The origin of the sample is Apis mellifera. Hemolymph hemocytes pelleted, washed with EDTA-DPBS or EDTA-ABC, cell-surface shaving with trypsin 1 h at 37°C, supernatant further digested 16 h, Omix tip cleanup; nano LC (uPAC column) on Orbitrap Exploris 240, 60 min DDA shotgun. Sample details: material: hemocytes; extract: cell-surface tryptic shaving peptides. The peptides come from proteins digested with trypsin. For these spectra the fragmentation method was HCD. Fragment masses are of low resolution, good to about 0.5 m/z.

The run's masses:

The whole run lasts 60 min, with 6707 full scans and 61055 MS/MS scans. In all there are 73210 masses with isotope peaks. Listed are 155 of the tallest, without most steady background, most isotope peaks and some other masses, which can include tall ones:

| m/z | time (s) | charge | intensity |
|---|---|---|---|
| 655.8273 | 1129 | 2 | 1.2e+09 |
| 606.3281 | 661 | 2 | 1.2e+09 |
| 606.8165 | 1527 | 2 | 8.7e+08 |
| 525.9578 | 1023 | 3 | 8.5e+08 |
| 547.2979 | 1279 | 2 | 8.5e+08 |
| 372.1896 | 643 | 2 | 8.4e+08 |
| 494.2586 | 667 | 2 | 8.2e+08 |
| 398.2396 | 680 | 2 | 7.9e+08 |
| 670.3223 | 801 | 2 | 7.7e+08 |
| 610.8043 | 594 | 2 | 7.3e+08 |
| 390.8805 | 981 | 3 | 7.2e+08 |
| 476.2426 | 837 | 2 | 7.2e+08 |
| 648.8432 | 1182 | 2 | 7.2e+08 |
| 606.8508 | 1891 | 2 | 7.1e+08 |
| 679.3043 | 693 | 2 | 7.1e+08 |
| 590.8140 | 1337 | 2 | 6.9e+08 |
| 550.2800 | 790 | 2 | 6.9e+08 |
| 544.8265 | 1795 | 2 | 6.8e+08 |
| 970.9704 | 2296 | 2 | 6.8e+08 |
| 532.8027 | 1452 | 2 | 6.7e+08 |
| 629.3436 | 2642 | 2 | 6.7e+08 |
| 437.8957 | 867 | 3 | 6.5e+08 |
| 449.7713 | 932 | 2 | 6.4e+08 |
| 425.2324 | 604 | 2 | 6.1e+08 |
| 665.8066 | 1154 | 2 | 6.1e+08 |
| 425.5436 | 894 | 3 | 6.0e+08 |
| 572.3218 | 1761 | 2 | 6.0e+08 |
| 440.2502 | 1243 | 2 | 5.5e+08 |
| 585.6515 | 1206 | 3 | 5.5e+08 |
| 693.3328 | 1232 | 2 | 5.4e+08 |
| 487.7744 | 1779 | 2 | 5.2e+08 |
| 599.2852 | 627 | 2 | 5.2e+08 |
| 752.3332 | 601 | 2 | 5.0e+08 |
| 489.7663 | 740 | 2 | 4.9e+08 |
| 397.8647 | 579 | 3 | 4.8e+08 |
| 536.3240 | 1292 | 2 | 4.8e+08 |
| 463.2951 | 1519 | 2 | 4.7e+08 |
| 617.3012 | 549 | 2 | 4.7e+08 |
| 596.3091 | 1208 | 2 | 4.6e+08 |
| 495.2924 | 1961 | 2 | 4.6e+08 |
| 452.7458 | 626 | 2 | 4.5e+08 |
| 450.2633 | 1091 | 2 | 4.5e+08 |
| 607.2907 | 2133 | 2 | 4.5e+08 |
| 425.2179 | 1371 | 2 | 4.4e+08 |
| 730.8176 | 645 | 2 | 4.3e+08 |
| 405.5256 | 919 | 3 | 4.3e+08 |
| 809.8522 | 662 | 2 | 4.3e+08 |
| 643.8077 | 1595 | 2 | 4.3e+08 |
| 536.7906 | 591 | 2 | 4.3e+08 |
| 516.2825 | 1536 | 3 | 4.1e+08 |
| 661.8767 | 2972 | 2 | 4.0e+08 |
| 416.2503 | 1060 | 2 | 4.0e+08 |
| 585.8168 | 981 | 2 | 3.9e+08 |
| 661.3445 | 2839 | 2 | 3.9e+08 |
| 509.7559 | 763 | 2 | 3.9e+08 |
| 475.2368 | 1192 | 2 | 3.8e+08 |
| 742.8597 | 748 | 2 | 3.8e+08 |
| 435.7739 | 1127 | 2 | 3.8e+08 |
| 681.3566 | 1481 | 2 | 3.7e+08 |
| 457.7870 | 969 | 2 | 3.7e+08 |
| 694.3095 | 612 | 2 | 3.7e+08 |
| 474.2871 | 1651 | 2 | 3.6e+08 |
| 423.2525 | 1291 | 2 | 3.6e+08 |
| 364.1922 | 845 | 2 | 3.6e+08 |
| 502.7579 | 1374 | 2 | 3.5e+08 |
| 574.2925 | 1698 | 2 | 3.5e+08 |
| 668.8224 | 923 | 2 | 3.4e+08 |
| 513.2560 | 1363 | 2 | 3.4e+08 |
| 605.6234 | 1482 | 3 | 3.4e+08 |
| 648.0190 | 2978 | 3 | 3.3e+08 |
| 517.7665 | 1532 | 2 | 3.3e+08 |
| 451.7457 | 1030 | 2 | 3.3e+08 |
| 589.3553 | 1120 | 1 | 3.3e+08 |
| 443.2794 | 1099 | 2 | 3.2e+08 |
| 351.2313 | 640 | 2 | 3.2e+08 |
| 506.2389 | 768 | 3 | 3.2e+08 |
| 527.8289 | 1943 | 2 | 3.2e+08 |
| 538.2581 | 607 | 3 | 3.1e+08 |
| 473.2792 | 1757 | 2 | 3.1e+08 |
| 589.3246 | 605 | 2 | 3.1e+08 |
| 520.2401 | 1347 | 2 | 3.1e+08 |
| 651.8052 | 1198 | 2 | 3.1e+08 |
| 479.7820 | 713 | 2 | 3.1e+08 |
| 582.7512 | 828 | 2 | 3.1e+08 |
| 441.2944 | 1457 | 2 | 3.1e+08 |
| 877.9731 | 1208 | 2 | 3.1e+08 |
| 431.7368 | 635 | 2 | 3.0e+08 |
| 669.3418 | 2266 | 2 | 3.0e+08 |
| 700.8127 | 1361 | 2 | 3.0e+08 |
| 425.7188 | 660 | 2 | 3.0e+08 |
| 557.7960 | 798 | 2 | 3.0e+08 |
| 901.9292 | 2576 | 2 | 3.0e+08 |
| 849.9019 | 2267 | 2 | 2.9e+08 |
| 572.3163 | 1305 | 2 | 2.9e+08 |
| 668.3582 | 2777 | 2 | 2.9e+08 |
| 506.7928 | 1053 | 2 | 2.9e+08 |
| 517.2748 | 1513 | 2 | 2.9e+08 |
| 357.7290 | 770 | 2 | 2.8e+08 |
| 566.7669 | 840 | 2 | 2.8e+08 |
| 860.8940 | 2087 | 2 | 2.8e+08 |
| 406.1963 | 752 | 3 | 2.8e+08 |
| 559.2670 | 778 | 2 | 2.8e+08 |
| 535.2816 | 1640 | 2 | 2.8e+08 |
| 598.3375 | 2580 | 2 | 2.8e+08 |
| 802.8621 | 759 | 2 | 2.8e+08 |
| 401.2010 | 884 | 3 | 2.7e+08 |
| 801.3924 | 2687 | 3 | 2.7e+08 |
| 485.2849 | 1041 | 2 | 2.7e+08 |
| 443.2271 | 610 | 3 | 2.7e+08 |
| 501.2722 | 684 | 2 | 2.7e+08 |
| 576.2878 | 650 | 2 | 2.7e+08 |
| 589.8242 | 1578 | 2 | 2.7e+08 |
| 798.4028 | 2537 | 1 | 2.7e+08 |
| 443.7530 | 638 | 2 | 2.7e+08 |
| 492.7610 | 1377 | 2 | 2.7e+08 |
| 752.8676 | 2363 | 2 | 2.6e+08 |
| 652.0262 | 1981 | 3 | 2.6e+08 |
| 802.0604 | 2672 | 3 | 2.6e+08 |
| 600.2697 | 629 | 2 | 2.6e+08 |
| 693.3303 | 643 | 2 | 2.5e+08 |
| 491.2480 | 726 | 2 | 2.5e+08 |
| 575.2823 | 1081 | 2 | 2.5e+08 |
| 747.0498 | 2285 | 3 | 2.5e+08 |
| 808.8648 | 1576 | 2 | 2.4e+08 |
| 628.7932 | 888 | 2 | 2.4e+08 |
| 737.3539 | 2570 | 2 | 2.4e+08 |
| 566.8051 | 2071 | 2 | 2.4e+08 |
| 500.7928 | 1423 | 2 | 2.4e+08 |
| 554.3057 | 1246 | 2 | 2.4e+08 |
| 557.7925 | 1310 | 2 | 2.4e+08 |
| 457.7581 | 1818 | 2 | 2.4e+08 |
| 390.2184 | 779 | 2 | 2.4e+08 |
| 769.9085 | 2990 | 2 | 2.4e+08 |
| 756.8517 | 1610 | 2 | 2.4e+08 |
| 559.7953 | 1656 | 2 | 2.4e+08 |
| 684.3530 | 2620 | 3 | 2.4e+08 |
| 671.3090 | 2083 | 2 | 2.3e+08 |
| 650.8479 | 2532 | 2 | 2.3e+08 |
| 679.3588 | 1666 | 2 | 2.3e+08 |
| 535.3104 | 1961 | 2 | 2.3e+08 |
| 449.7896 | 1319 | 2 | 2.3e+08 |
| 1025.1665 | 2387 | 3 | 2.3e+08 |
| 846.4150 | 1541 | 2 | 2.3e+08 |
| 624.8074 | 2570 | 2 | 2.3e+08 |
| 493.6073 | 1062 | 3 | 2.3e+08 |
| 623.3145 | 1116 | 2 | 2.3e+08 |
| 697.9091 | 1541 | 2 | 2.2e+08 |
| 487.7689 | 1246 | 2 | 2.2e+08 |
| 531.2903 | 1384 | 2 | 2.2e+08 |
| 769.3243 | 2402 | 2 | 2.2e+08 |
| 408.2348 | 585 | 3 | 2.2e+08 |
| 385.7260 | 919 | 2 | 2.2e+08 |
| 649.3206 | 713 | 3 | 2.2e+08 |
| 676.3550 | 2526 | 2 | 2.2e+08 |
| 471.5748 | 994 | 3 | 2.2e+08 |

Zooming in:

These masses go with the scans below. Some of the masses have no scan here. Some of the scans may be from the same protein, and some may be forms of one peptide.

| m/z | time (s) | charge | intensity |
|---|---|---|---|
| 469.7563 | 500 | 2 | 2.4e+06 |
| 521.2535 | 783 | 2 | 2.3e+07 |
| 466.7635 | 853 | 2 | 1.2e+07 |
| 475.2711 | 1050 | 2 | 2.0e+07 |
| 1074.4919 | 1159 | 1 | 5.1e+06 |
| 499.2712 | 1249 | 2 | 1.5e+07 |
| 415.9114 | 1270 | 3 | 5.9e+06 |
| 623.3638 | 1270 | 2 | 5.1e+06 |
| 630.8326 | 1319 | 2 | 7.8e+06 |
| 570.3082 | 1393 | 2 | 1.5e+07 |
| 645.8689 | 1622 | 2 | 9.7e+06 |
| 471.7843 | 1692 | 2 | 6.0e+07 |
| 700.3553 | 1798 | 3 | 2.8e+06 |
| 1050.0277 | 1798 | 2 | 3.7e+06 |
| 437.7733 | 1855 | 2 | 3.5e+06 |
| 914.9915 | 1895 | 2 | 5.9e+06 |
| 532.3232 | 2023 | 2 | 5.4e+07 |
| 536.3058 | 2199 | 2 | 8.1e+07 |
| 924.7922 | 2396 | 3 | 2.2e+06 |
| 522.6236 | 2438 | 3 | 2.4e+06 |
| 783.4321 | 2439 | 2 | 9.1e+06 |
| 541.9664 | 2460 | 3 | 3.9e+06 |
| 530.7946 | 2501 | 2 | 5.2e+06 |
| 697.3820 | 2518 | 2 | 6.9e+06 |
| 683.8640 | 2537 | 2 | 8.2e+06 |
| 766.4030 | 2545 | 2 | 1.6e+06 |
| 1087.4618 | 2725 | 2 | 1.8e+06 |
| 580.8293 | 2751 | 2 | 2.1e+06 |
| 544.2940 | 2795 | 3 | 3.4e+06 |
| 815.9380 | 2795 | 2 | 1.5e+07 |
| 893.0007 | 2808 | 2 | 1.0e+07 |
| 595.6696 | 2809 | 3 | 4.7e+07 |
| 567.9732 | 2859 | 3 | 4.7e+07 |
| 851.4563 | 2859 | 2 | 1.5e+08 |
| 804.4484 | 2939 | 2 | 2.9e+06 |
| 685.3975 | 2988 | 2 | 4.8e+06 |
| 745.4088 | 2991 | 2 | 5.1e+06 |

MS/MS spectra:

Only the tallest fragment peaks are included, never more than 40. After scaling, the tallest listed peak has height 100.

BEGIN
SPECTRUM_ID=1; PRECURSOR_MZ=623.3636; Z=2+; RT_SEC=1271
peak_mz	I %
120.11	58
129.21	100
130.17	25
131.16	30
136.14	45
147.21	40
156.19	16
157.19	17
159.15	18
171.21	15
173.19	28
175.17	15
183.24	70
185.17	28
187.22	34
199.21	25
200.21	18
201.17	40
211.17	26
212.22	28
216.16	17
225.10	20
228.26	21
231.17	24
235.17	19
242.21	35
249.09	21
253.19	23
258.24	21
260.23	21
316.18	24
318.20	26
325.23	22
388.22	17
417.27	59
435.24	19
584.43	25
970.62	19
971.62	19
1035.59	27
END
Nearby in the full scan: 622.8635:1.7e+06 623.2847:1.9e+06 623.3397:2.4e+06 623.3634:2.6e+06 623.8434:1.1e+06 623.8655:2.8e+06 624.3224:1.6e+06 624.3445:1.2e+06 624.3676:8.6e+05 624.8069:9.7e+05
Peptide matches:
1. KFVESAPNIIK (90%)
Protein: 39S ribosomal protein L12, mitochondrial (LOC409926, A0A7M7R796)
Ion assignments: 147.21 [y1+], 260.23 [y2+], 584.43 [y5+], 970.62 [y9+], 129.21 [y1-H2O+], 242.21 [y2-H2O+], 258.24 [b2-H2O+], 120.11 [imm(F)]

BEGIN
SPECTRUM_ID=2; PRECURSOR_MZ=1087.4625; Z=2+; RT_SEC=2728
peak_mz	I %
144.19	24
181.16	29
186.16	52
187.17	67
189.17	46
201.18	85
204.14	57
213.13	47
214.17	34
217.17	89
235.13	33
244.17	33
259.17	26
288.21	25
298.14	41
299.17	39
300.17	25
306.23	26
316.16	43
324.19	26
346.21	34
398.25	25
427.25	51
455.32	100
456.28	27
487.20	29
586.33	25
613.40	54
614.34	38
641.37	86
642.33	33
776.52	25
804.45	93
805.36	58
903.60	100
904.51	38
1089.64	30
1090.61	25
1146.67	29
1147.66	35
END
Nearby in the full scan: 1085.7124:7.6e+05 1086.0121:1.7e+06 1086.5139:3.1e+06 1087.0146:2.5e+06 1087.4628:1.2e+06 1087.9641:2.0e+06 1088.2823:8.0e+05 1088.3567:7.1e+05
Peptide matches:
1. AFVHWYVGEGMEEGEFSEA (90%)
Protein: Tubulin alpha chain (408388, A0A7M7GZE6)
Ion assignments: 306.23 [y3+], 455.32 [b4+], 641.37 [b5+], 804.45 [b6+], 903.60 [b7+], 1089.64 [b9+], 1146.67 [b10+], 288.21 [y3-H2O+], 201.18 [b2-H2O+], 776.52 [a6+], 456.28 [b4+ isotope], 642.33 [b5+ isotope], 805.36 [b6+ isotope], 904.51 [b7+ isotope], 1090.61 [b9+ isotope]

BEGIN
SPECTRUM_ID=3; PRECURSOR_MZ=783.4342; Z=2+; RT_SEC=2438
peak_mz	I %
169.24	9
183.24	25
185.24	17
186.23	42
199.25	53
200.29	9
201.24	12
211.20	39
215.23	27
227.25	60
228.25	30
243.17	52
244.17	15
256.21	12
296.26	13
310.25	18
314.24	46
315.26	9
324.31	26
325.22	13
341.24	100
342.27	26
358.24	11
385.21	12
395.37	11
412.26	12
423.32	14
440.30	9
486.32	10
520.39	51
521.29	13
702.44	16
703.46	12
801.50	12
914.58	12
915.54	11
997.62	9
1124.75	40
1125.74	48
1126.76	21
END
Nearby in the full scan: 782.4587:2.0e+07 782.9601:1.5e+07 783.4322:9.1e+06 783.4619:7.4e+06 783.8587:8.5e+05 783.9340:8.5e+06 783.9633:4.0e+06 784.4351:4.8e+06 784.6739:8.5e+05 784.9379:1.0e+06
Peptide matches:
1. IEALAASINYPLYK (90%)
Protein: CAAX prenyl protease (551466, A0A7M7RAH5)
Ion assignments: 310.25 [y2+], 423.32 [y3+], 520.39 [y4+], 997.62 [y8+], 243.17 [b2+], 314.24 [b3+], 296.26 [b3-H2O+], 1125.74 [b11-H2O+], 215.23 [a2+], 521.29 [y4+ isotope], 1126.76 [b11-H2O+ isotope]

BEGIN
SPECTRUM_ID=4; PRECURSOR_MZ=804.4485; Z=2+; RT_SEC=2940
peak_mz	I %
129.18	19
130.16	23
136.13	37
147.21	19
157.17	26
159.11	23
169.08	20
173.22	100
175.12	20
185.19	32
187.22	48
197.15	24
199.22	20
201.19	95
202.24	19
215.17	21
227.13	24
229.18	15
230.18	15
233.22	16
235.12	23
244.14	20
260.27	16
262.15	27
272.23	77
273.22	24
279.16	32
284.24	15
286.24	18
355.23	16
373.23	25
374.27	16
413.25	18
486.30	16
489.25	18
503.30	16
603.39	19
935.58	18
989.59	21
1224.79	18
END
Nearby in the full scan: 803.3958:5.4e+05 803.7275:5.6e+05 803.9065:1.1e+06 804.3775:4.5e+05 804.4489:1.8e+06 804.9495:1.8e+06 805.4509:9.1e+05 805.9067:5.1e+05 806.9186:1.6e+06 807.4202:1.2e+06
Peptide matches:
1. TVAITGLDAYTELLK (99%)
Protein: Importin-4 (LOC412817, A0A7M7R607)
Ion assignments: 147.21 [y1+], 260.27 [y2+], 373.23 [y3+], 603.39 [y5+], 201.19 [b2+], 272.23 [b3+], 486.30 [b5+], 129.18 [y1-H2O+], 130.16 [y1-NH3+], 355.23 [y3-H2O+], 935.58 [y8-NH3+], 173.22 [a2+], 244.14 [a3+], 136.13 [imm(Y)]

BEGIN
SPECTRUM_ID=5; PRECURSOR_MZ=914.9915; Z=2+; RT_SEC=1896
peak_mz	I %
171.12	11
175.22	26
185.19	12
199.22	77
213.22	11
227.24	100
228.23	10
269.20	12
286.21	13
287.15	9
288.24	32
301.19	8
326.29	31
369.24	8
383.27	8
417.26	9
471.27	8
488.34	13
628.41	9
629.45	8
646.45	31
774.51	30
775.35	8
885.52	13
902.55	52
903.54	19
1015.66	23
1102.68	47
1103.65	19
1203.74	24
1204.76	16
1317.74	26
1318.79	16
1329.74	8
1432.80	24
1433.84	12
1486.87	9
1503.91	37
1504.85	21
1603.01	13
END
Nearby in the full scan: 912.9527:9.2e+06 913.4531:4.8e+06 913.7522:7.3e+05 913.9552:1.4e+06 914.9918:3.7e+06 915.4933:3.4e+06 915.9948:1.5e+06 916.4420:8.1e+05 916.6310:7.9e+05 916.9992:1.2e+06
Peptide matches:
1. LLVADNTSIQQGTAELR (99%)
Protein: Importin-4 (LOC412817, A0A7M7R607)
Ion assignments: 175.22 [y1+], 288.24 [y2+], 417.26 [y3+], 488.34 [y4+], 646.45 [y6+], 774.51 [y7+], 902.55 [y8+], 1015.66 [y9+], 1102.68 [y10+], 1203.74 [y11+], 1317.74 [y12+], 1432.80 [y13+], 1503.91 [y14+], 1603.01 [y15+], 227.24 [b2+], 326.29 [b3+], 471.27 [y4-NH3+], 628.41 [y6-H2O+], 885.52 [y8-NH3+], 1486.87 [y14-NH3+], 199.22 [a2+], 369.24 [a4+], 775.35 [y7+ isotope], 903.54 [y8+ isotope], 1103.65 [y10+ isotope], 1204.76 [y11+ isotope], 1318.79 [y12+ isotope], 1433.84 [y13+ isotope], 1504.85 [y14+ isotope]

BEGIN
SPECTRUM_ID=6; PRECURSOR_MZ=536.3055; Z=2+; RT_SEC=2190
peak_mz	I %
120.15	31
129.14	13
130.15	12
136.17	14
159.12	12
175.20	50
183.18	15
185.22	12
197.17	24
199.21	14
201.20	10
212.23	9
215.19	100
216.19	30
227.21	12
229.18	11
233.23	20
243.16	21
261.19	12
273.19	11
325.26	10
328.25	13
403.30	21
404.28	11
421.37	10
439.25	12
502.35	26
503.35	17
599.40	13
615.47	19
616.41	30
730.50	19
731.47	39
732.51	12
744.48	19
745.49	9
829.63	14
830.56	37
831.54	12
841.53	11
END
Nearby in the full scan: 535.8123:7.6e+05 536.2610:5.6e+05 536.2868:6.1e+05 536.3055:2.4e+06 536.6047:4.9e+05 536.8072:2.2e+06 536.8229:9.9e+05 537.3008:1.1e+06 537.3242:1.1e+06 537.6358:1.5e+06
Peptide matches:
1. EIVDLVIDR (50%)
2. EIVDLVLDR (50%)
I/L variants: identical fragment masses.
Protein: Tubulin alpha chain (408388, A0A7M7GZE6)
Ion assignments, taking the likeliest candidate: 175.20 [y1+], 403.30 [y3+], 502.35 [y4+], 615.47 [y5+], 730.50 [y6+], 829.63 [y7+], 243.16 [b2+], 273.19 [y2-NH3+], 439.25 [b4-H2O+], 215.19 [a2+]

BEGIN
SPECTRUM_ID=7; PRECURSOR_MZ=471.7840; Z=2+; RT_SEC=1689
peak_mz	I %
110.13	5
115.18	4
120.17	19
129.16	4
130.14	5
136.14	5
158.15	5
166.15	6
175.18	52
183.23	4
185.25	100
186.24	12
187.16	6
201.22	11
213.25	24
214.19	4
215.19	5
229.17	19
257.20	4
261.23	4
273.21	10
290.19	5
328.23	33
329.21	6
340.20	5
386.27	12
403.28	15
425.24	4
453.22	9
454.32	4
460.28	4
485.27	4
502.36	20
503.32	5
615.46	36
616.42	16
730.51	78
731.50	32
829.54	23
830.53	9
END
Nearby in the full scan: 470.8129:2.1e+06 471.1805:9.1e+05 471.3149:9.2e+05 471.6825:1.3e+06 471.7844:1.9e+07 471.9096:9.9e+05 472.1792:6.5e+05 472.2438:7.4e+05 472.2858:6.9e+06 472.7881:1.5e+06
Peptide matches:
1. IVDLVIDR (50%)
2. IVDLVLDR (50%)
I/L variants: identical fragment masses.
Protein: Tubulin alpha chain (408388, A0A7M7GZE6)
Ion assignments, taking the likeliest candidate: 175.18 [y1+], 290.19 [y2+], 403.28 [y3+], 502.36 [y4+], 615.46 [y5+], 730.51 [y6+], 829.54 [y7+], 213.25 [b2+], 328.23 [b3+], 158.15 [y1-NH3+], 273.21 [y2-NH3+], 386.27 [y3-NH3+], 485.27 [y4-NH3+], 185.25 [a2+], 503.32 [y4+ isotope], 616.42 [y5+ isotope], 731.50 [y6+ isotope], 830.53 [y7+ isotope]

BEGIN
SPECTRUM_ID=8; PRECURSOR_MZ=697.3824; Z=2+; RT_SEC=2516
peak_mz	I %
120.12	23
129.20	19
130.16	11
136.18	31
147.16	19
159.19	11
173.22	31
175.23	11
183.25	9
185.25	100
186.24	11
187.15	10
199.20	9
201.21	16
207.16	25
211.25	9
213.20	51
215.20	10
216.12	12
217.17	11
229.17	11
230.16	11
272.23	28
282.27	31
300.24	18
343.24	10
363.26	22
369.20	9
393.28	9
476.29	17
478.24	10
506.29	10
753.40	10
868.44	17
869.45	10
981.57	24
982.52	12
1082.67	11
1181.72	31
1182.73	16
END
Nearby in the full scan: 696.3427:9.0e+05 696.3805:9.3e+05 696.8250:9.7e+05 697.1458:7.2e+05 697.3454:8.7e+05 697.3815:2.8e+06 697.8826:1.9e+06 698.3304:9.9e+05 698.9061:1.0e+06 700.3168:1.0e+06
Peptide matches:
1. IVSILDNYLSEK (99%)
Protein: Importin-4 (LOC412817, A0A7M7R607)
Ion assignments: 147.16 [y1+], 363.26 [y3+], 476.29 [y4+], 753.40 [y6+], 868.44 [y7+], 981.57 [y8+], 1181.72 [y10+], 213.20 [b2+], 300.24 [b3+], 129.20 [y1-H2O+], 282.27 [b3-H2O+], 185.25 [a2+], 272.23 [a3+], 136.18 [imm(Y)], 869.45 [y7+ isotope], 982.52 [y8+ isotope], 1182.73 [y10+ isotope]

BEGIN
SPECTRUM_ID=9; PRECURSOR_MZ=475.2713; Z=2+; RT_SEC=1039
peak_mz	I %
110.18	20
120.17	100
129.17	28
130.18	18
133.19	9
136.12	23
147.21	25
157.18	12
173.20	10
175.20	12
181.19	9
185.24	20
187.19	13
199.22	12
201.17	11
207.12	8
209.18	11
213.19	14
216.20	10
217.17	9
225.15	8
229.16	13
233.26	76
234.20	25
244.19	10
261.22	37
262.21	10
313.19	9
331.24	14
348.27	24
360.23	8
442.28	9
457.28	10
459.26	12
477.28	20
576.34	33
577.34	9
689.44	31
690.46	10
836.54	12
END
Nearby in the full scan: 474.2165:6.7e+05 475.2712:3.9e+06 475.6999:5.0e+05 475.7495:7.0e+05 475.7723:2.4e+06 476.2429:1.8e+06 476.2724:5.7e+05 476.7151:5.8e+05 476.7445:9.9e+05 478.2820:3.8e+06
Peptide matches:
1. IFIVENSK (99%)
Protein: CAAX prenyl protease (551466, A0A7M7RAH5)
Ion assignments: 147.21 [y1+], 234.20 [y2+], 348.27 [y3+], 477.28 [y4+], 576.34 [y5+], 689.44 [y6+], 836.54 [y7+], 261.22 [b2+], 129.17 [y1-H2O+], 216.20 [y2-H2O+], 331.24 [y3-NH3+], 459.26 [y4-H2O+], 233.26 [a2+], 120.17 [imm(F)], 577.34 [y5+ isotope], 690.46 [y6+ isotope]

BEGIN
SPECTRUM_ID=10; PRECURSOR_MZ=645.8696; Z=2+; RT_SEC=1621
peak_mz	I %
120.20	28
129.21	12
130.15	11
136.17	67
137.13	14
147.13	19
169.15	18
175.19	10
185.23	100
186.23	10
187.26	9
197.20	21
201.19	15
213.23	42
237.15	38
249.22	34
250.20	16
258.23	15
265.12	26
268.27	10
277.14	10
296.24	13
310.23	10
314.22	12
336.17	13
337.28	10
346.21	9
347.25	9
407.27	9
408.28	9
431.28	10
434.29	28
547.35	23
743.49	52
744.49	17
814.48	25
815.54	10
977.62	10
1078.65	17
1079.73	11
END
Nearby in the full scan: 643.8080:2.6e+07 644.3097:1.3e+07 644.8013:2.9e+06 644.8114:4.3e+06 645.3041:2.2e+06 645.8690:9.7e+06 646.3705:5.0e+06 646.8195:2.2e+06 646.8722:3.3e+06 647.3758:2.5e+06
Peptide matches:
1. LVTYAPVISAEK (99%)
Protein: Tubulin alpha chain (408388, A0A7M7GZE6)
Ion assignments: 147.13 [y1+], 347.25 [y3+], 434.29 [y4+], 547.35 [y5+], 743.49 [y7+], 814.48 [y8+], 977.62 [y9+], 1078.65 [y10+], 213.23 [b2+], 314.22 [b3+], 744.49 [b7+], 129.21 [y1-H2O+], 258.23 [y2-H2O+], 296.24 [b3-H2O+], 185.23 [a2+], 136.17 [imm(Y)], 815.54 [y8+ isotope], 1079.73 [y10+ isotope]

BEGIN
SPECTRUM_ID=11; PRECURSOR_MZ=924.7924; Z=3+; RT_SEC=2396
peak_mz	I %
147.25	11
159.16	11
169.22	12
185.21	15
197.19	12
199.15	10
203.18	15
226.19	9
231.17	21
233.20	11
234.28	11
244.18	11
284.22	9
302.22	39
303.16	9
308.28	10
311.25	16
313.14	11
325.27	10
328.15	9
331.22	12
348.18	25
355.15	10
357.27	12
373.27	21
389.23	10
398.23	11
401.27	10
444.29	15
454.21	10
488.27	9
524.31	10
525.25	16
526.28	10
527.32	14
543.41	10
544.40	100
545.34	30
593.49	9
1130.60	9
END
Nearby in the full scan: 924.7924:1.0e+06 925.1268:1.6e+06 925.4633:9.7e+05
Peptide matches:
1. TEAVAAMSTPPLSESVATENELPVNSK (90%)
Protein: 39S ribosomal protein L12, mitochondrial (LOC409926, A0A7M7R796)
Ion assignments: 147.25 [y1+], 234.28 [y2+], 348.18 [y3+], 544.40 [y5+], 1130.60 [y10+], 231.17 [b2+], 302.22 [b3+], 401.27 [b4+], 543.41 [b6+], 331.22 [y3-NH3+], 527.32 [y5-NH3+], 284.22 [b3-H2O+], 454.21 [b5-H2O+], 525.25 [b6-H2O+], 203.18 [a2+], 373.27 [a4+], 444.29 [a5+], 545.34 [y5+ isotope]

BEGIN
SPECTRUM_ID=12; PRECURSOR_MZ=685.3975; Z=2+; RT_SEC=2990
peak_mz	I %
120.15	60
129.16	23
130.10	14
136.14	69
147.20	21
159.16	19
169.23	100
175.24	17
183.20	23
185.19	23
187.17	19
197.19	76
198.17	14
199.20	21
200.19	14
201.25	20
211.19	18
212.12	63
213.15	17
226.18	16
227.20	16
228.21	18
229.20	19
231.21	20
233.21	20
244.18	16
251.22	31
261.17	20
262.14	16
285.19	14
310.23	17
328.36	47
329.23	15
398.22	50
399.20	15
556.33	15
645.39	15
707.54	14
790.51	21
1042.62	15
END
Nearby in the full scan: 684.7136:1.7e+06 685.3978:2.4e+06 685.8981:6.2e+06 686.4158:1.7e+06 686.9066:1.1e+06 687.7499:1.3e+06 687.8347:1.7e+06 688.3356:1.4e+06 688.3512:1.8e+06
Peptide matches:
1. IHFPLVTYAPVI (99%)
Protein: Tubulin alpha chain (408388, A0A7M7GZE6)
Ion assignments: 231.21 [y2+], 328.36 [y3+], 251.22 [b2+], 398.22 [b3+], 707.54 [b6+], 1042.62 [b9+], 310.23 [y3-H2O+], 645.39 [y6-H2O+], 233.21 [b2-H2O+], 790.51 [b7-H2O+], 120.15 [imm(F)], 136.14 [imm(Y)]

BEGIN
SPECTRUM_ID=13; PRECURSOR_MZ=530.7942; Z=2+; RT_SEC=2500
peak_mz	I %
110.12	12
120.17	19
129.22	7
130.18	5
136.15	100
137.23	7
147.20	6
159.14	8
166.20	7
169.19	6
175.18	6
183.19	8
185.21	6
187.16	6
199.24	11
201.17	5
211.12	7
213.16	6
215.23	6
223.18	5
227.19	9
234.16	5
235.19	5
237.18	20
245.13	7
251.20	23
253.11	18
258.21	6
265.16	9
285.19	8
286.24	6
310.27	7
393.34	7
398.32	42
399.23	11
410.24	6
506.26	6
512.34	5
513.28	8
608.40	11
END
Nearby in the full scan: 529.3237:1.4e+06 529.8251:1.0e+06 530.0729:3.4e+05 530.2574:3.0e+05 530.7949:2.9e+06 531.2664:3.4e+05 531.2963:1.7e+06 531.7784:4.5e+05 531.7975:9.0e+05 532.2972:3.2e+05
Peptide matches:
1. IHFPLVTYA (95%)
Protein: Tubulin alpha chain (408388, A0A7M7GZE6)
Ion assignments: 253.11 [y2+], 251.20 [b2+], 398.32 [b3+], 608.40 [b5+], 235.19 [y2-H2O+], 223.18 [a2+], 110.12 [imm(H)], 120.17 [imm(F)], 136.15 [imm(Y)], 399.23 [b3+ isotope]

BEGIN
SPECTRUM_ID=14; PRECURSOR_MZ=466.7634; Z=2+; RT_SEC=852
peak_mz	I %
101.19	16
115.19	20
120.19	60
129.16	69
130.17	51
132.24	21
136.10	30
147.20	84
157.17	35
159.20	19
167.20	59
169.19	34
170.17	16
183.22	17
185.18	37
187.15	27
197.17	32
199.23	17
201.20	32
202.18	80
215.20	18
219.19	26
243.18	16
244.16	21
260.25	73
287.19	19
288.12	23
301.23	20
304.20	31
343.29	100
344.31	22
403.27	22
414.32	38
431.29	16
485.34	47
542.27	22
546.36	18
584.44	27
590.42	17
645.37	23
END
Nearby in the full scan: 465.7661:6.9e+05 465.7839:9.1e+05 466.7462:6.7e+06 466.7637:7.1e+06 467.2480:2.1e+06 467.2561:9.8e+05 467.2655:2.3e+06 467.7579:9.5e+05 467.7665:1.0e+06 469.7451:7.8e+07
Peptide matches:
1. SNFVAAPVK (99%)
Protein: 39S ribosomal protein L12, mitochondrial (LOC409926, A0A7M7R796)
Ion assignments: 147.20 [y1+], 343.29 [y3+], 414.32 [y4+], 485.34 [y5+], 243.18 [y5++], 584.44 [y6+], 202.18 [b2+], 590.42 [b6+], 129.16 [y1-H2O+], 431.29 [b4-NH3+], 120.19 [imm(F)]

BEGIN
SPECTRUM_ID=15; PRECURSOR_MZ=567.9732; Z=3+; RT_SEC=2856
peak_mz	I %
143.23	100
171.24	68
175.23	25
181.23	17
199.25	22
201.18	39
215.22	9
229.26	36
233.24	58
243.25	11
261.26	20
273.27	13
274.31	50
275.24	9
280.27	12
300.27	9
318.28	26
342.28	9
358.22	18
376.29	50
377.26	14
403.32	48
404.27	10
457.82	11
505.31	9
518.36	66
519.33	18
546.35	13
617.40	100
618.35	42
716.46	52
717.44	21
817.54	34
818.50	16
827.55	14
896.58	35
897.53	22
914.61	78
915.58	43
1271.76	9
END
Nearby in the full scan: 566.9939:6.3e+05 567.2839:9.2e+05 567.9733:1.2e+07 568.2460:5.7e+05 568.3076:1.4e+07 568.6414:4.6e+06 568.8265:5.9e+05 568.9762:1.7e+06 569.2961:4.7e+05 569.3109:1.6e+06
Peptide matches:
1. AVFIDLEPTVVDEVR (99%)
Protein: Tubulin alpha chain (408388, A0A7M7GZE6)
Ion assignments: 175.23 [y1+], 274.31 [y2+], 403.32 [y3+], 518.36 [y4+], 617.40 [y5+], 716.46 [y6+], 817.54 [y7+], 914.61 [y8+], 457.82 [y8++], 1271.76 [y11+], 171.24 [b2+], 318.28 [b3+], 546.35 [b5+], 300.27 [b3-H2O+], 143.23 [a2+], 404.27 [y3+ isotope], 519.33 [y4+ isotope], 618.35 [y5+ isotope], 717.44 [y6+ isotope], 818.50 [y7+ isotope], 915.58 [y8+ isotope]

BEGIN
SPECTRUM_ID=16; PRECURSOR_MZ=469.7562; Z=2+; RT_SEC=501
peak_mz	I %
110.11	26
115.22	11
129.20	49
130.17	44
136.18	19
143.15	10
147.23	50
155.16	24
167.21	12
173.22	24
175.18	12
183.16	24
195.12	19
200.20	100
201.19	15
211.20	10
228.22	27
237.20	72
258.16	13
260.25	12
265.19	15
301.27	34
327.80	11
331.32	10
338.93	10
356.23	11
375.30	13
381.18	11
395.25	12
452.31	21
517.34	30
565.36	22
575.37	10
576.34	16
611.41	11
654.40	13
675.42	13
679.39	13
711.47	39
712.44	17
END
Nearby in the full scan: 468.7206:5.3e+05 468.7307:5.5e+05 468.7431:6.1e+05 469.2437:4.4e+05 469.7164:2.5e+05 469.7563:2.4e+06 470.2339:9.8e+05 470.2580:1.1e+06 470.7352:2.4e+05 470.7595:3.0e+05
Peptide matches:
1. NLGHGEALK (99%)
Protein: CAAX prenyl protease (551466, A0A7M7RAH5)
Ion assignments: 147.23 [y1+], 260.25 [y2+], 331.32 [y3+], 517.34 [y5+], 654.40 [y6+], 327.80 [y6++], 711.47 [y7+], 356.23 [y7++], 228.22 [b2+], 679.39 [b7+], 129.20 [y1-H2O+], 211.20 [b2-NH3+], 200.20 [a2+], 110.11 [imm(H)], 712.44 [y7+ isotope]

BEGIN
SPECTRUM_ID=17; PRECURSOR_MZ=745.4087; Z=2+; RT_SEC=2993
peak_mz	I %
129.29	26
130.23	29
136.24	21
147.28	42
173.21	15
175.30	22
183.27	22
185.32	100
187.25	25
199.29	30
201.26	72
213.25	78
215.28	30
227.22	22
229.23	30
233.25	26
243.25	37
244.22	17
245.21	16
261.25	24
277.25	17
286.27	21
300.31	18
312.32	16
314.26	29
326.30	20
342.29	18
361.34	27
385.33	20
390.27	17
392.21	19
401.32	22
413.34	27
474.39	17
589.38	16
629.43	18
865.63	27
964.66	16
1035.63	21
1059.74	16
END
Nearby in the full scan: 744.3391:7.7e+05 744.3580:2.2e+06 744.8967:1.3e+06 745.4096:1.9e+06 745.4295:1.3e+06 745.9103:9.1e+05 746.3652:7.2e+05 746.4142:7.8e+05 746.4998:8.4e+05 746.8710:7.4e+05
Peptide matches:
1. DITTTDTILDLIR (90%)
Protein: Amino acid transporter (LOC412382, A0A7M7TFC2)
Ion assignments: 175.30 [y1+], 401.32 [y3+], 629.43 [y5+], 1059.74 [y9+], 229.23 [b2+], 312.32 [b3-H2O+], 413.34 [b4-H2O+], 201.26 [a2+]

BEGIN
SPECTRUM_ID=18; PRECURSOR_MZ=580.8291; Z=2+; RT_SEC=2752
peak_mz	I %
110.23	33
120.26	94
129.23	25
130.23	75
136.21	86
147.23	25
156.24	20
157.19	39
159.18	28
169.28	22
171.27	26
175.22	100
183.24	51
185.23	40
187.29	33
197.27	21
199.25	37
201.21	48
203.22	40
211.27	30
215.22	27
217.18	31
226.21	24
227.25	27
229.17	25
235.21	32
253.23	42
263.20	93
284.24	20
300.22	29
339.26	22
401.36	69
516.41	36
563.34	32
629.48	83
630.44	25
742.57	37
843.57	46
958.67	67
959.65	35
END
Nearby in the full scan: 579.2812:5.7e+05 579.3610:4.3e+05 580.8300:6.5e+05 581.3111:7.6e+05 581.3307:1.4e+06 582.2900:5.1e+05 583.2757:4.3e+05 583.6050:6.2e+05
Peptide matches:
1. TTDTILDLIR (99%)
Protein: Amino acid transporter (LOC412382, A0A7M7TFC2)
Ion assignments: 401.36 [y3+], 516.41 [y4+], 629.48 [y5+], 742.57 [y6+], 843.57 [y7+], 958.67 [y8+], 203.22 [b2+], 157.19 [y1-H2O+], 185.23 [b2-H2O+], 300.22 [b3-H2O+], 175.22 [y1+ or a2+], 630.44 [y5+ isotope], 959.65 [y8+ isotope]

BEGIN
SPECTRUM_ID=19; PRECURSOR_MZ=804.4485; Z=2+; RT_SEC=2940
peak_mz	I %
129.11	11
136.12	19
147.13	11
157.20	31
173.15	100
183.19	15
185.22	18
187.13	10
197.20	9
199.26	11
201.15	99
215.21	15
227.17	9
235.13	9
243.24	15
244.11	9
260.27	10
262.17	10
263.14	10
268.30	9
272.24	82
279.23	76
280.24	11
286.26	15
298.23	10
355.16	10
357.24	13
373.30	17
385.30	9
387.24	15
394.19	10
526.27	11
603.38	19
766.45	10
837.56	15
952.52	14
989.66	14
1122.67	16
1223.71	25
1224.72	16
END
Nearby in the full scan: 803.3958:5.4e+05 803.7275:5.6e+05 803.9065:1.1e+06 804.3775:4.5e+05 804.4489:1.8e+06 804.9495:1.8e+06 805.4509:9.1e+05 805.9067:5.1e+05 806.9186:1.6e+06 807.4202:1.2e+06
Same precursor as scan 4 and at about the same time. The peaks in common include that scan's b2+, b3+, y1+, y2+, y3+ and y5+.
Peptide matches:
1. TVAITGLDAYTELLK (99%)
Protein: Importin-4 (LOC412817, A0A7M7R607)
Ion assignments: 147.13 [y1+], 260.27 [y2+], 373.30 [y3+], 603.38 [y5+], 766.45 [y6+], 837.56 [y7+], 952.52 [y8+], 1122.67 [y10+], 1223.71 [y11+], 201.15 [b2+], 272.24 [b3+], 385.30 [b4+], 129.11 [y1-H2O+], 243.24 [y2-NH3+], 183.19 [b2-H2O+], 526.27 [b6-NH3+], 173.15 [a2+], 357.24 [a4+], 136.12 [imm(Y)], 1224.72 [y11+ isotope]

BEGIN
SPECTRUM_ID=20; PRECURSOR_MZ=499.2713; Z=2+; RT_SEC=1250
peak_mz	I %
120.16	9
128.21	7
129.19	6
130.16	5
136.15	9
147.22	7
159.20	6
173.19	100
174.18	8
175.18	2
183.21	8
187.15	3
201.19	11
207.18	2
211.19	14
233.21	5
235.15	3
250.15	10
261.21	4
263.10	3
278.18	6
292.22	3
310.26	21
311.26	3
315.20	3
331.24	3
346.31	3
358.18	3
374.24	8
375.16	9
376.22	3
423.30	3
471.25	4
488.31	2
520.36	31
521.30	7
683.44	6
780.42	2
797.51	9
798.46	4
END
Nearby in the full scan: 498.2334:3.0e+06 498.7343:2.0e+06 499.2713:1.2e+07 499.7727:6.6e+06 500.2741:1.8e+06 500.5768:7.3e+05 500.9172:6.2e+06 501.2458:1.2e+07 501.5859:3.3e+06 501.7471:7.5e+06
Compared with scan 3, this peptide measures about 568.33 Da lighter. Shared peaks include scan 3's y2+, y3+ and y4+.
Peptide matches:
1. SINYPLYK (99%)
Protein: CAAX prenyl protease (551466, A0A7M7RAH5)
Ion assignments: 147.22 [y1+], 310.26 [y2+], 423.30 [y3+], 520.36 [y4+], 683.44 [y5+], 797.51 [y6+], 201.19 [b2+], 315.20 [b3+], 292.22 [y2-H2O+], 780.42 [y6-NH3+], 183.21 [b2-H2O+], 173.19 [a2+], 136.15 [imm(Y)], 521.30 [y4+ isotope], 798.46 [y6+ isotope]

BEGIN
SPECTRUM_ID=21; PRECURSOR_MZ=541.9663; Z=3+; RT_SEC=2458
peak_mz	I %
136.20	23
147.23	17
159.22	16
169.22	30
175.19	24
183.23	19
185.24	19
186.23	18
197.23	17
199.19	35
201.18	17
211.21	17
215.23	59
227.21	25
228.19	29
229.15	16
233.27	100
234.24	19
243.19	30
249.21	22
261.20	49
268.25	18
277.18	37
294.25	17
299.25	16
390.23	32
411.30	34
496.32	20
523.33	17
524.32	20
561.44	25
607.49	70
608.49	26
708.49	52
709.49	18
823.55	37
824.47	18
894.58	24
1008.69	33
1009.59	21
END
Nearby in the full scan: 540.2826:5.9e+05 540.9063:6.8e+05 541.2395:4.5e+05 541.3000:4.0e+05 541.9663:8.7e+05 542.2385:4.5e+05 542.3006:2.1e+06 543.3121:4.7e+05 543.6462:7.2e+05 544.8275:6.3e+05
Peptide matches:
1. LFEILNADTPVHVR (99%)
Protein: Importin-4 (LOC412817, A0A7M7R607)
Ion assignments: 175.19 [y1+], 411.30 [y3+], 708.49 [y6+], 823.55 [y7+], 894.58 [y8+], 299.25 [y8+++], 1008.69 [y9+], 561.44 [y10++], 261.20 [b2+], 390.23 [b3+], 243.19 [b2-H2O+], 233.27 [a2+], 607.49 [y5+ or b11++], 709.49 [y6+ isotope], 824.47 [y7+ isotope], 1009.59 [y9+ isotope]

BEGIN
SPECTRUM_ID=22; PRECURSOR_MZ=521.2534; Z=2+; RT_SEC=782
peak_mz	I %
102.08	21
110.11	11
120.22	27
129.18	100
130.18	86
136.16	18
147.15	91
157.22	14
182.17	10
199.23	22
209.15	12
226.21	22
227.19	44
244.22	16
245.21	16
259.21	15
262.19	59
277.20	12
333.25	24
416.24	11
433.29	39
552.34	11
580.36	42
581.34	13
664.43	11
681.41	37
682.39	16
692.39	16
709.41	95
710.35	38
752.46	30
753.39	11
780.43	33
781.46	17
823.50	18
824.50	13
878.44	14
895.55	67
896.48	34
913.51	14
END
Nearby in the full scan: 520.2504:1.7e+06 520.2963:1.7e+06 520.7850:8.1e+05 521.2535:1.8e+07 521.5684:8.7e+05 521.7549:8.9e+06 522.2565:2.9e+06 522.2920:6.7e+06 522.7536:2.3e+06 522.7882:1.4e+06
Peptide matches:
1. RFEFEADK (99%)
Protein: CAAX prenyl protease (551466, A0A7M7RAH5)
Ion assignments: 147.15 [y1+], 262.19 [y2+], 333.25 [y3+], 433.29 [b3+], 580.36 [b4+], 709.41 [b5+], 780.43 [b6+], 895.55 [b7+], 244.22 [y2-H2O+], 245.21 [y2-NH3+], 416.24 [b3-NH3+], 692.39 [b5-NH3+], 878.44 [b7-NH3+], 552.34 [a4+], 752.46 [a6+], 129.18 [a1+ or y1-H2O+], 120.22 [imm(F)], 581.34 [b4+ isotope], 710.35 [b5+ isotope], 781.46 [b6+ isotope], 896.48 [b7+ isotope]

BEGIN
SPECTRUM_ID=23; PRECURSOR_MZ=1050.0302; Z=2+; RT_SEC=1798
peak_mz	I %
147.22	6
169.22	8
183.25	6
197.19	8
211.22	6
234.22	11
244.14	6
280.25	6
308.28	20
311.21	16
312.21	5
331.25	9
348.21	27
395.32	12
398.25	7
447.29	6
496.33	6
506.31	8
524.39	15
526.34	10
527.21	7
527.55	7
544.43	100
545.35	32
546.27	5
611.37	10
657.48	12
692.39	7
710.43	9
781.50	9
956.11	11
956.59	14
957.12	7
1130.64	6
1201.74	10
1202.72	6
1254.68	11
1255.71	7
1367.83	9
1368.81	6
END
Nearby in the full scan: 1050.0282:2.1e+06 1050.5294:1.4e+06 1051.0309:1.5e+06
Relative to scan 11, this peptide measures about 673.31 Da lighter. Shared peaks include that scan's y1+, y2+, y3+, y5+ and y10+.
Peptide matches:
1. STPPLSESVATENELPVNSK (99%)
Protein: 39S ribosomal protein L12, mitochondrial (LOC409926, A0A7M7R796)
Ion assignments: 147.22 [y1+], 234.22 [y2+], 348.21 [y3+], 447.29 [y4+], 544.43 [y5+], 657.48 [y6+], 1130.64 [y10+], 1201.74 [y11+], 956.11 [y18++], 496.33 [b5+], 331.25 [y3-NH3+], 526.34 [y5-H2O+], 781.50 [b8-H2O+], 545.35 [y5+ isotope], 1202.72 [y11+ isotope]

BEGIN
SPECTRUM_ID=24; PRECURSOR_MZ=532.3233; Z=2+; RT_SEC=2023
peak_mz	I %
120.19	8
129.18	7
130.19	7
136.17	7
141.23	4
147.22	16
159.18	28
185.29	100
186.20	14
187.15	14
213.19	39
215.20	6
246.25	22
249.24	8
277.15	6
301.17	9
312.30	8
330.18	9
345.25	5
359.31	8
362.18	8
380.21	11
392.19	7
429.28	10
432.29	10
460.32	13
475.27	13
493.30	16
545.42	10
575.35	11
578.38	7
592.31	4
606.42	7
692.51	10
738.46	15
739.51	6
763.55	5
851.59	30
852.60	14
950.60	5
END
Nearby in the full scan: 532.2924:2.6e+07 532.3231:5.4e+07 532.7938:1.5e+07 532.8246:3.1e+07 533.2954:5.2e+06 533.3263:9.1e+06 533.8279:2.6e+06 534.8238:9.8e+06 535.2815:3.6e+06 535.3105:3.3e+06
Peptide matches:
1. IVLYDTLVK (99%)
Protein: CAAX prenyl protease (551466, A0A7M7RAH5)
Ion assignments: 147.22 [y1+], 246.25 [y2+], 359.31 [y3+], 460.32 [y4+], 575.35 [y5+], 738.46 [y6+], 851.59 [y7+], 950.60 [y8+], 213.19 [b2+], 129.18 [y1-H2O+], 185.29 [a2+], 136.17 [imm(Y)], 739.51 [y6+ isotope], 852.60 [y7+ isotope]

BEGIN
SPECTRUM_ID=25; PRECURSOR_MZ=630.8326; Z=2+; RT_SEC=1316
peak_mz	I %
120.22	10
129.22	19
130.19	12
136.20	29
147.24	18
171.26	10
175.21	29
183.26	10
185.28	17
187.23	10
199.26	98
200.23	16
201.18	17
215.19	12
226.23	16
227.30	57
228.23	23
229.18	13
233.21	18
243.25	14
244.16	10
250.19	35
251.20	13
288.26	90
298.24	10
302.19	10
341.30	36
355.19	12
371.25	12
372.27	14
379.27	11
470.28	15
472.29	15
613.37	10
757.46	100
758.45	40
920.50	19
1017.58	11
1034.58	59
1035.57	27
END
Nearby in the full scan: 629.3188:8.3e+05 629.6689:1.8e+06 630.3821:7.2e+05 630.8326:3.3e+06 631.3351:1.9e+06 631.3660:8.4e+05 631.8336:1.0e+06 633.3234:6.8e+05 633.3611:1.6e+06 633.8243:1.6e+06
Peptide matches:
1. LINYPQEDIR (99%)
Protein: Importin-4 (LOC412817, A0A7M7R607)
Ion assignments: 175.21 [y1+], 288.26 [y2+], 757.46 [y6+], 379.27 [y6++], 920.50 [y7+], 1034.58 [y8+], 227.30 [b2+], 341.30 [b3+], 1017.58 [y8-NH3+], 199.26 [a2+], 136.20 [imm(Y)], 758.45 [y6+ isotope], 1035.57 [y8+ isotope]

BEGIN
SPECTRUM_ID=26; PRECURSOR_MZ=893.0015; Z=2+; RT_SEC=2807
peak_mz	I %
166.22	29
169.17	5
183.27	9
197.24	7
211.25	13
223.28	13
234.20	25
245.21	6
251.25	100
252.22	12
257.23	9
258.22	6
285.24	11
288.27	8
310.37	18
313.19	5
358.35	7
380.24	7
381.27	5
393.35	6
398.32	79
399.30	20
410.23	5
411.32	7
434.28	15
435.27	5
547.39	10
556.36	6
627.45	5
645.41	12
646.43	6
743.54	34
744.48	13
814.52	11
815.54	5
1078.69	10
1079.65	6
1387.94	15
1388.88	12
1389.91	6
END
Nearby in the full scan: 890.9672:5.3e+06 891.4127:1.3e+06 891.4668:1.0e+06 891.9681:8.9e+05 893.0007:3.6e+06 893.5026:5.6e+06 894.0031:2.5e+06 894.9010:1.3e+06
Relative to scan 12, the neutral mass is about 415.21 Da heavier. Recurring here: that scan's b2+ and b3+. Shifted by that mass: that scan's y3+ to 743.54 (y7+ here).
Peptide matches:
1. IHFPLVTYAPVISAEK (99%)
Protein: Tubulin alpha chain (408388, A0A7M7GZE6)
Ion assignments: 434.28 [y4+], 547.39 [y5+], 743.54 [y7+], 814.52 [y8+], 1078.69 [y10+], 1387.94 [y13+], 251.25 [b2+], 398.32 [b3+], 234.20 [b2-NH3+], 380.24 [b3-H2O+], 223.28 [a2+], 399.30 [b3+ isotope], 435.27 [y4+ isotope], 744.48 [y7+ isotope], 815.54 [y8+ isotope], 1079.65 [y10+ isotope], 1388.88 [y13+ isotope]

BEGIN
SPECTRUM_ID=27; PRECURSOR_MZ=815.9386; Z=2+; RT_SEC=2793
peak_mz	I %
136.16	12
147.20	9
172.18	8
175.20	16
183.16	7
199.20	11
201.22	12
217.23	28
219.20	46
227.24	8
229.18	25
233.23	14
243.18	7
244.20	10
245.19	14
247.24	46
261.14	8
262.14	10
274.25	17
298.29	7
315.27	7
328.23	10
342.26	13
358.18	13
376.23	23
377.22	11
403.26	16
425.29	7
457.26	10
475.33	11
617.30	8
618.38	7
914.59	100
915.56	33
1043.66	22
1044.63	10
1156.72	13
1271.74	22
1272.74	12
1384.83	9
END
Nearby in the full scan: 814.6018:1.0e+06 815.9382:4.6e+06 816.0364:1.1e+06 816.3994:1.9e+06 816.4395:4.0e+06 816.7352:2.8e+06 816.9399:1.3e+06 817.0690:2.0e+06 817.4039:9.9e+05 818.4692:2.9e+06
Compared with scan 15, the neutral mass is about 71.04 Da lighter. Recurring here: that scan's y1+, y2+, y3+, y5+, y8+ and y11+. Moved by the same mass: that scan's b3+ to 247.24 (b2+ here), b5+ to 475.33 (b4+ here).
Peptide matches:
1. VFIDLEPTVVDEVR (99%)
Protein: Tubulin alpha chain (408388, A0A7M7GZE6)
Ion assignments: 175.20 [y1+], 274.25 [y2+], 403.26 [y3+], 617.30 [y5+], 914.59 [y8+], 1043.66 [y9+], 1156.72 [y10+], 1271.74 [y11+], 1384.83 [y12+], 247.24 [b2+], 475.33 [b4+], 229.18 [b2-H2O+], 342.26 [b3-H2O+], 457.26 [b4-H2O+], 219.20 [a2+], 1044.63 [y9+ isotope], 1272.74 [y11+ isotope]

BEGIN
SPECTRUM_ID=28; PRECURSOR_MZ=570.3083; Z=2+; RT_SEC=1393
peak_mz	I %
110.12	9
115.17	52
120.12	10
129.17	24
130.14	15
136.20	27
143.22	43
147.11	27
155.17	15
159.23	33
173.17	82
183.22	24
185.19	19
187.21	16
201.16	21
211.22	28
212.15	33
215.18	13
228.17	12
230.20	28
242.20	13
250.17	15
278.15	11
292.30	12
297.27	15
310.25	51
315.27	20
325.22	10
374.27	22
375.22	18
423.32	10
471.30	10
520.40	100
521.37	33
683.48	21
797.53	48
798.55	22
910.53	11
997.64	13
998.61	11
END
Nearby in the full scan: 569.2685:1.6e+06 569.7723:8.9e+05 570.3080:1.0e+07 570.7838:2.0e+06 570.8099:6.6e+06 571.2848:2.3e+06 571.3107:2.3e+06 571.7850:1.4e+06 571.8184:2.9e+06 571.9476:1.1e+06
Relative to scan 20, the neutral mass is about 142.07 Da heavier. The peaks in common include that scan's y1+, y2+, y3+, y4+, y5+ and y6+.
Peptide matches:
1. AASINYPLYK (99%)
Protein: CAAX prenyl protease (551466, A0A7M7RAH5)
Ion assignments: 147.11 [y1+], 310.25 [y2+], 423.32 [y3+], 520.40 [y4+], 683.48 [y5+], 797.53 [y6+], 910.53 [y7+], 997.64 [y8+], 143.22 [b2+], 230.20 [b3+], 129.17 [y1-H2O+], 292.30 [y2-H2O+], 212.15 [b3-H2O+], 325.22 [b4-H2O+], 115.17 [a2+], 315.27 [a4+], 136.20 [imm(Y)], 521.37 [y4+ isotope], 798.55 [y6+ isotope]

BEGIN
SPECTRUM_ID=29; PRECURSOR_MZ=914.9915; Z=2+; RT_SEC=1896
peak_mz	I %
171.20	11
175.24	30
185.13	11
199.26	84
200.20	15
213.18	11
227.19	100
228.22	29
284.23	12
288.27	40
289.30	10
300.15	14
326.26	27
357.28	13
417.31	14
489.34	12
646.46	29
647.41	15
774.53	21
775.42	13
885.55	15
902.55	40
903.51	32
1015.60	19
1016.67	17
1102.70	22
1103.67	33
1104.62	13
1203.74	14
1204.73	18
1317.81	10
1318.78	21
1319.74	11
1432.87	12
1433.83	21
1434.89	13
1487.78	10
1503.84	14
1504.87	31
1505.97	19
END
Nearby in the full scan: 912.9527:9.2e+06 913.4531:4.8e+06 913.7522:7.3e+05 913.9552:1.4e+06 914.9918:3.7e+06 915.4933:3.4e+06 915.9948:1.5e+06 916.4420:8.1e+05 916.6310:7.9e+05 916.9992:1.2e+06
The same precursor as scan 5 and at about the same time. Shared peaks include that scan's y7+, y8+, y9+, y10+, y11+, y12+, y13+ and y14+.
Peptide matches:
1. LLVADNTSIQQGTAELR (99%)
Protein: Importin-4 (LOC412817, A0A7M7R607)
Ion assignments: 175.24 [y1+], 288.27 [y2+], 417.31 [y3+], 646.46 [y6+], 774.53 [y7+], 902.55 [y8+], 1015.60 [y9+], 1102.70 [y10+], 1203.74 [y11+], 1317.81 [y12+], 1432.87 [y13+], 1503.84 [y14+], 227.19 [b2+], 326.26 [b3+], 885.55 [y8-NH3+], 199.26 [a2+], 647.41 [y6+ isotope], 775.42 [y7+ isotope]

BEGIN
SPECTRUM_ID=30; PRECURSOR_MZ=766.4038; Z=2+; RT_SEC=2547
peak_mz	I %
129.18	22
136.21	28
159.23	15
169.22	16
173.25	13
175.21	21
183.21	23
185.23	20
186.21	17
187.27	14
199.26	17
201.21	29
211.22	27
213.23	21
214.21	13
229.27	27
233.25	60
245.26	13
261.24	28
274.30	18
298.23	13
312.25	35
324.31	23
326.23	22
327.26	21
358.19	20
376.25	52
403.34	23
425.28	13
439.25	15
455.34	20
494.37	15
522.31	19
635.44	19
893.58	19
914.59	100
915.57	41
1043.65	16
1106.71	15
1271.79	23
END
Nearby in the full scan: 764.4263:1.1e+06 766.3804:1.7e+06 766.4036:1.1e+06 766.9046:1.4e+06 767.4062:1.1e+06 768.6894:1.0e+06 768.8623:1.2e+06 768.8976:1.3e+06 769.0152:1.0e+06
Against scan 27, this peptide measures about 99.07 Da lighter. Shared peaks include scan 27's y1+, y2+, y3+, y8+, y9+ and y11+. Moved by the same mass: scan 27's b4+ to 376.25 (b3+ here).
Peptide matches:
1. FIDLEPTVVDEVR (99%)
Protein: Tubulin alpha chain (408388, A0A7M7GZE6)
Ion assignments: 175.21 [y1+], 274.30 [y2+], 403.34 [y3+], 914.59 [y8+], 1043.65 [y9+], 522.31 [y9++], 1271.79 [y11+], 261.24 [b2+], 376.25 [b3+], 358.19 [b3-H2O+], 233.25 [a2+]

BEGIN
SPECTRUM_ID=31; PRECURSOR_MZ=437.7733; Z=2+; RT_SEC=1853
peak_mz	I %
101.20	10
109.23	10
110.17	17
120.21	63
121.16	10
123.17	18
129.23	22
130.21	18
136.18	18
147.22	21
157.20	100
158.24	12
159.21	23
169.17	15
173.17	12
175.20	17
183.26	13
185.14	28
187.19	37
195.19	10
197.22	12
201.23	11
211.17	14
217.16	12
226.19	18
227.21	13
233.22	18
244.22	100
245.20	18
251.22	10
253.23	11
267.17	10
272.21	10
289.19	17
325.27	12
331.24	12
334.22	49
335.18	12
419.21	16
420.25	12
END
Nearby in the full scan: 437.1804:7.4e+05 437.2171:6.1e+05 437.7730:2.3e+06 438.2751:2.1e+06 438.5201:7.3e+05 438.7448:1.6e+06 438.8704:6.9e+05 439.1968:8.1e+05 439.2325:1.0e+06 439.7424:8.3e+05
Peptide matches:
1. ALSVFIPK (95%)
Protein: Importin-4 (LOC412817, A0A7M7R607)
Ion assignments: 147.22 [y1+], 185.14 [b2+], 272.21 [b3+], 226.19 [y2-H2O+], 157.20 [a2+], 244.22 [y2+ or a3+], 120.21 [imm(F)]

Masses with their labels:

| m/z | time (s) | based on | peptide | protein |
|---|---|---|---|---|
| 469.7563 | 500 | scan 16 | NLGHGEALK | CAAX prenyl protease (A0A7M7RAH5) |
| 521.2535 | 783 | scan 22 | RFEFEADK | CAAX prenyl protease (A0A7M7RAH5) |
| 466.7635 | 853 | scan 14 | SNFVAAPVK | 39S ribosomal protein L12, mitochondrial (A0A7M7R796) |
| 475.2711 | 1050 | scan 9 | IFIVENSK | CAAX prenyl protease (A0A7M7RAH5) |
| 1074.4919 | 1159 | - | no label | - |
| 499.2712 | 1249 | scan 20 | SINYPLYK | CAAX prenyl protease (A0A7M7RAH5) |
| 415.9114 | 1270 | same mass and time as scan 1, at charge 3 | KFVESAPNIIK | 39S ribosomal protein L12, mitochondrial (A0A7M7R796) |
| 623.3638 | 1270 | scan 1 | KFVESAPNIIK | 39S ribosomal protein L12, mitochondrial (A0A7M7R796) |
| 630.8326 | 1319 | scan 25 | LINYPQEDIR | Importin-4 (A0A7M7R607) |
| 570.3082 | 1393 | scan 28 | AASINYPLYK | CAAX prenyl protease (A0A7M7RAH5) |
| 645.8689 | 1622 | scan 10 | LVTYAPVISAEK | Tubulin alpha chain (A0A7M7GZE6) |
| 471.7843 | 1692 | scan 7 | IVDLVIDR (I or L uncertain) | Tubulin alpha chain (A0A7M7GZE6) |
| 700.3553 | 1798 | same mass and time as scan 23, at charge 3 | STPPLSESVATENELPVNSK | 39S ribosomal protein L12, mitochondrial (A0A7M7R796) |
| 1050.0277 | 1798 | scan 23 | STPPLSESVATENELPVNSK | 39S ribosomal protein L12, mitochondrial (A0A7M7R796) |
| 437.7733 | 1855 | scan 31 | ALSVFIPK | Importin-4 (A0A7M7R607) |
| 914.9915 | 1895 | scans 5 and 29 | LLVADNTSIQQGTAELR | Importin-4 (A0A7M7R607) |
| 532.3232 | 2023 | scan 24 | IVLYDTLVK | CAAX prenyl protease (A0A7M7RAH5) |
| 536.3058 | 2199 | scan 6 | EIVDLVIDR (I or L uncertain) | Tubulin alpha chain (A0A7M7GZE6) |
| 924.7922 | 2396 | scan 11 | TEAVAAMSTPPLSESVATENELPVNSK | 39S ribosomal protein L12, mitochondrial (A0A7M7R796) |
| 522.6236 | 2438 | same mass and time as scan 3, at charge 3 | IEALAASINYPLYK | CAAX prenyl protease (A0A7M7RAH5) |
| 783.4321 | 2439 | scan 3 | IEALAASINYPLYK | CAAX prenyl protease (A0A7M7RAH5) |
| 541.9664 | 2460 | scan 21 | LFEILNADTPVHVR | Importin-4 (A0A7M7R607) |
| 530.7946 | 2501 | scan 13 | IHFPLVTYA | Tubulin alpha chain (A0A7M7GZE6) |
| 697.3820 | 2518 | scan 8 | IVSILDNYLSEK | Importin-4 (A0A7M7R607) |
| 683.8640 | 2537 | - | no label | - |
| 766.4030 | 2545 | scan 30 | FIDLEPTVVDEVR | Tubulin alpha chain (A0A7M7GZE6) |
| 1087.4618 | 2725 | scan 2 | AFVHWYVGEGMEEGEFSEA | Tubulin alpha chain (A0A7M7GZE6) |
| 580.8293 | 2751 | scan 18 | TTDTILDLIR | Amino acid transporter (A0A7M7TFC2) |
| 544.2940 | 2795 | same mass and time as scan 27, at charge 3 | VFIDLEPTVVDEVR | Tubulin alpha chain (A0A7M7GZE6) |
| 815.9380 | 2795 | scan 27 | VFIDLEPTVVDEVR | Tubulin alpha chain (A0A7M7GZE6) |
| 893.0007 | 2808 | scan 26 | IHFPLVTYAPVISAEK | Tubulin alpha chain (A0A7M7GZE6) |
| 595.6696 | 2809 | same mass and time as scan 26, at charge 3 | IHFPLVTYAPVISAEK | Tubulin alpha chain (A0A7M7GZE6) |
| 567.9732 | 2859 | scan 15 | AVFIDLEPTVVDEVR | Tubulin alpha chain (A0A7M7GZE6) |
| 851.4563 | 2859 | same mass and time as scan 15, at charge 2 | AVFIDLEPTVVDEVR | Tubulin alpha chain (A0A7M7GZE6) |
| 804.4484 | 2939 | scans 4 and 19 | TVAITGLDAYTELLK | Importin-4 (A0A7M7R607) |
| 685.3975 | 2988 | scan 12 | IHFPLVTYAPVI | Tubulin alpha chain (A0A7M7GZE6) |
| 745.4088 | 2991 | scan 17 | DITTTDTILDLIR | Amino acid transporter (A0A7M7TFC2) |

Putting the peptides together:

- Scans 1, 11, 14 and 23: 4 peptides of 39S ribosomal protein L12, mitochondrial (LOC409926, A0A7M7R796). These scans cover residues 29-55, 91-99 and 147-157 of its 182 residues.
- Scans 2, 6, 7, 10, 12, 13, 15, 26, 27 and 30: 10 peptides of Tubulin alpha chain (408388, A0A7M7GZE6). These scans cover residues 65-79, 113-121, 265-280 and 403-421 of its 450 residues.
- Scans 3, 9, 16, 20, 22, 24 and 28: 7 peptides of CAAX prenyl protease (551466, A0A7M7RAH5). These scans cover residues 231-252, 270-278, 382-389 and 393-401 of its 442 residues.
- Scans 4, 5, 8, 19, 21, 25, 29 and 31: 6 peptides of Importin-4 (LOC412817, A0A7M7R607). These scans cover residues 8-24, 484-497, 522-533, 711-720, 749-756 and 768-782 of its 1080 residues.
- Scans 17 and 18: 2 peptides of Amino acid transporter (LOC412382, A0A7M7TFC2). These scans cover residues 135-147 of its 472 residues.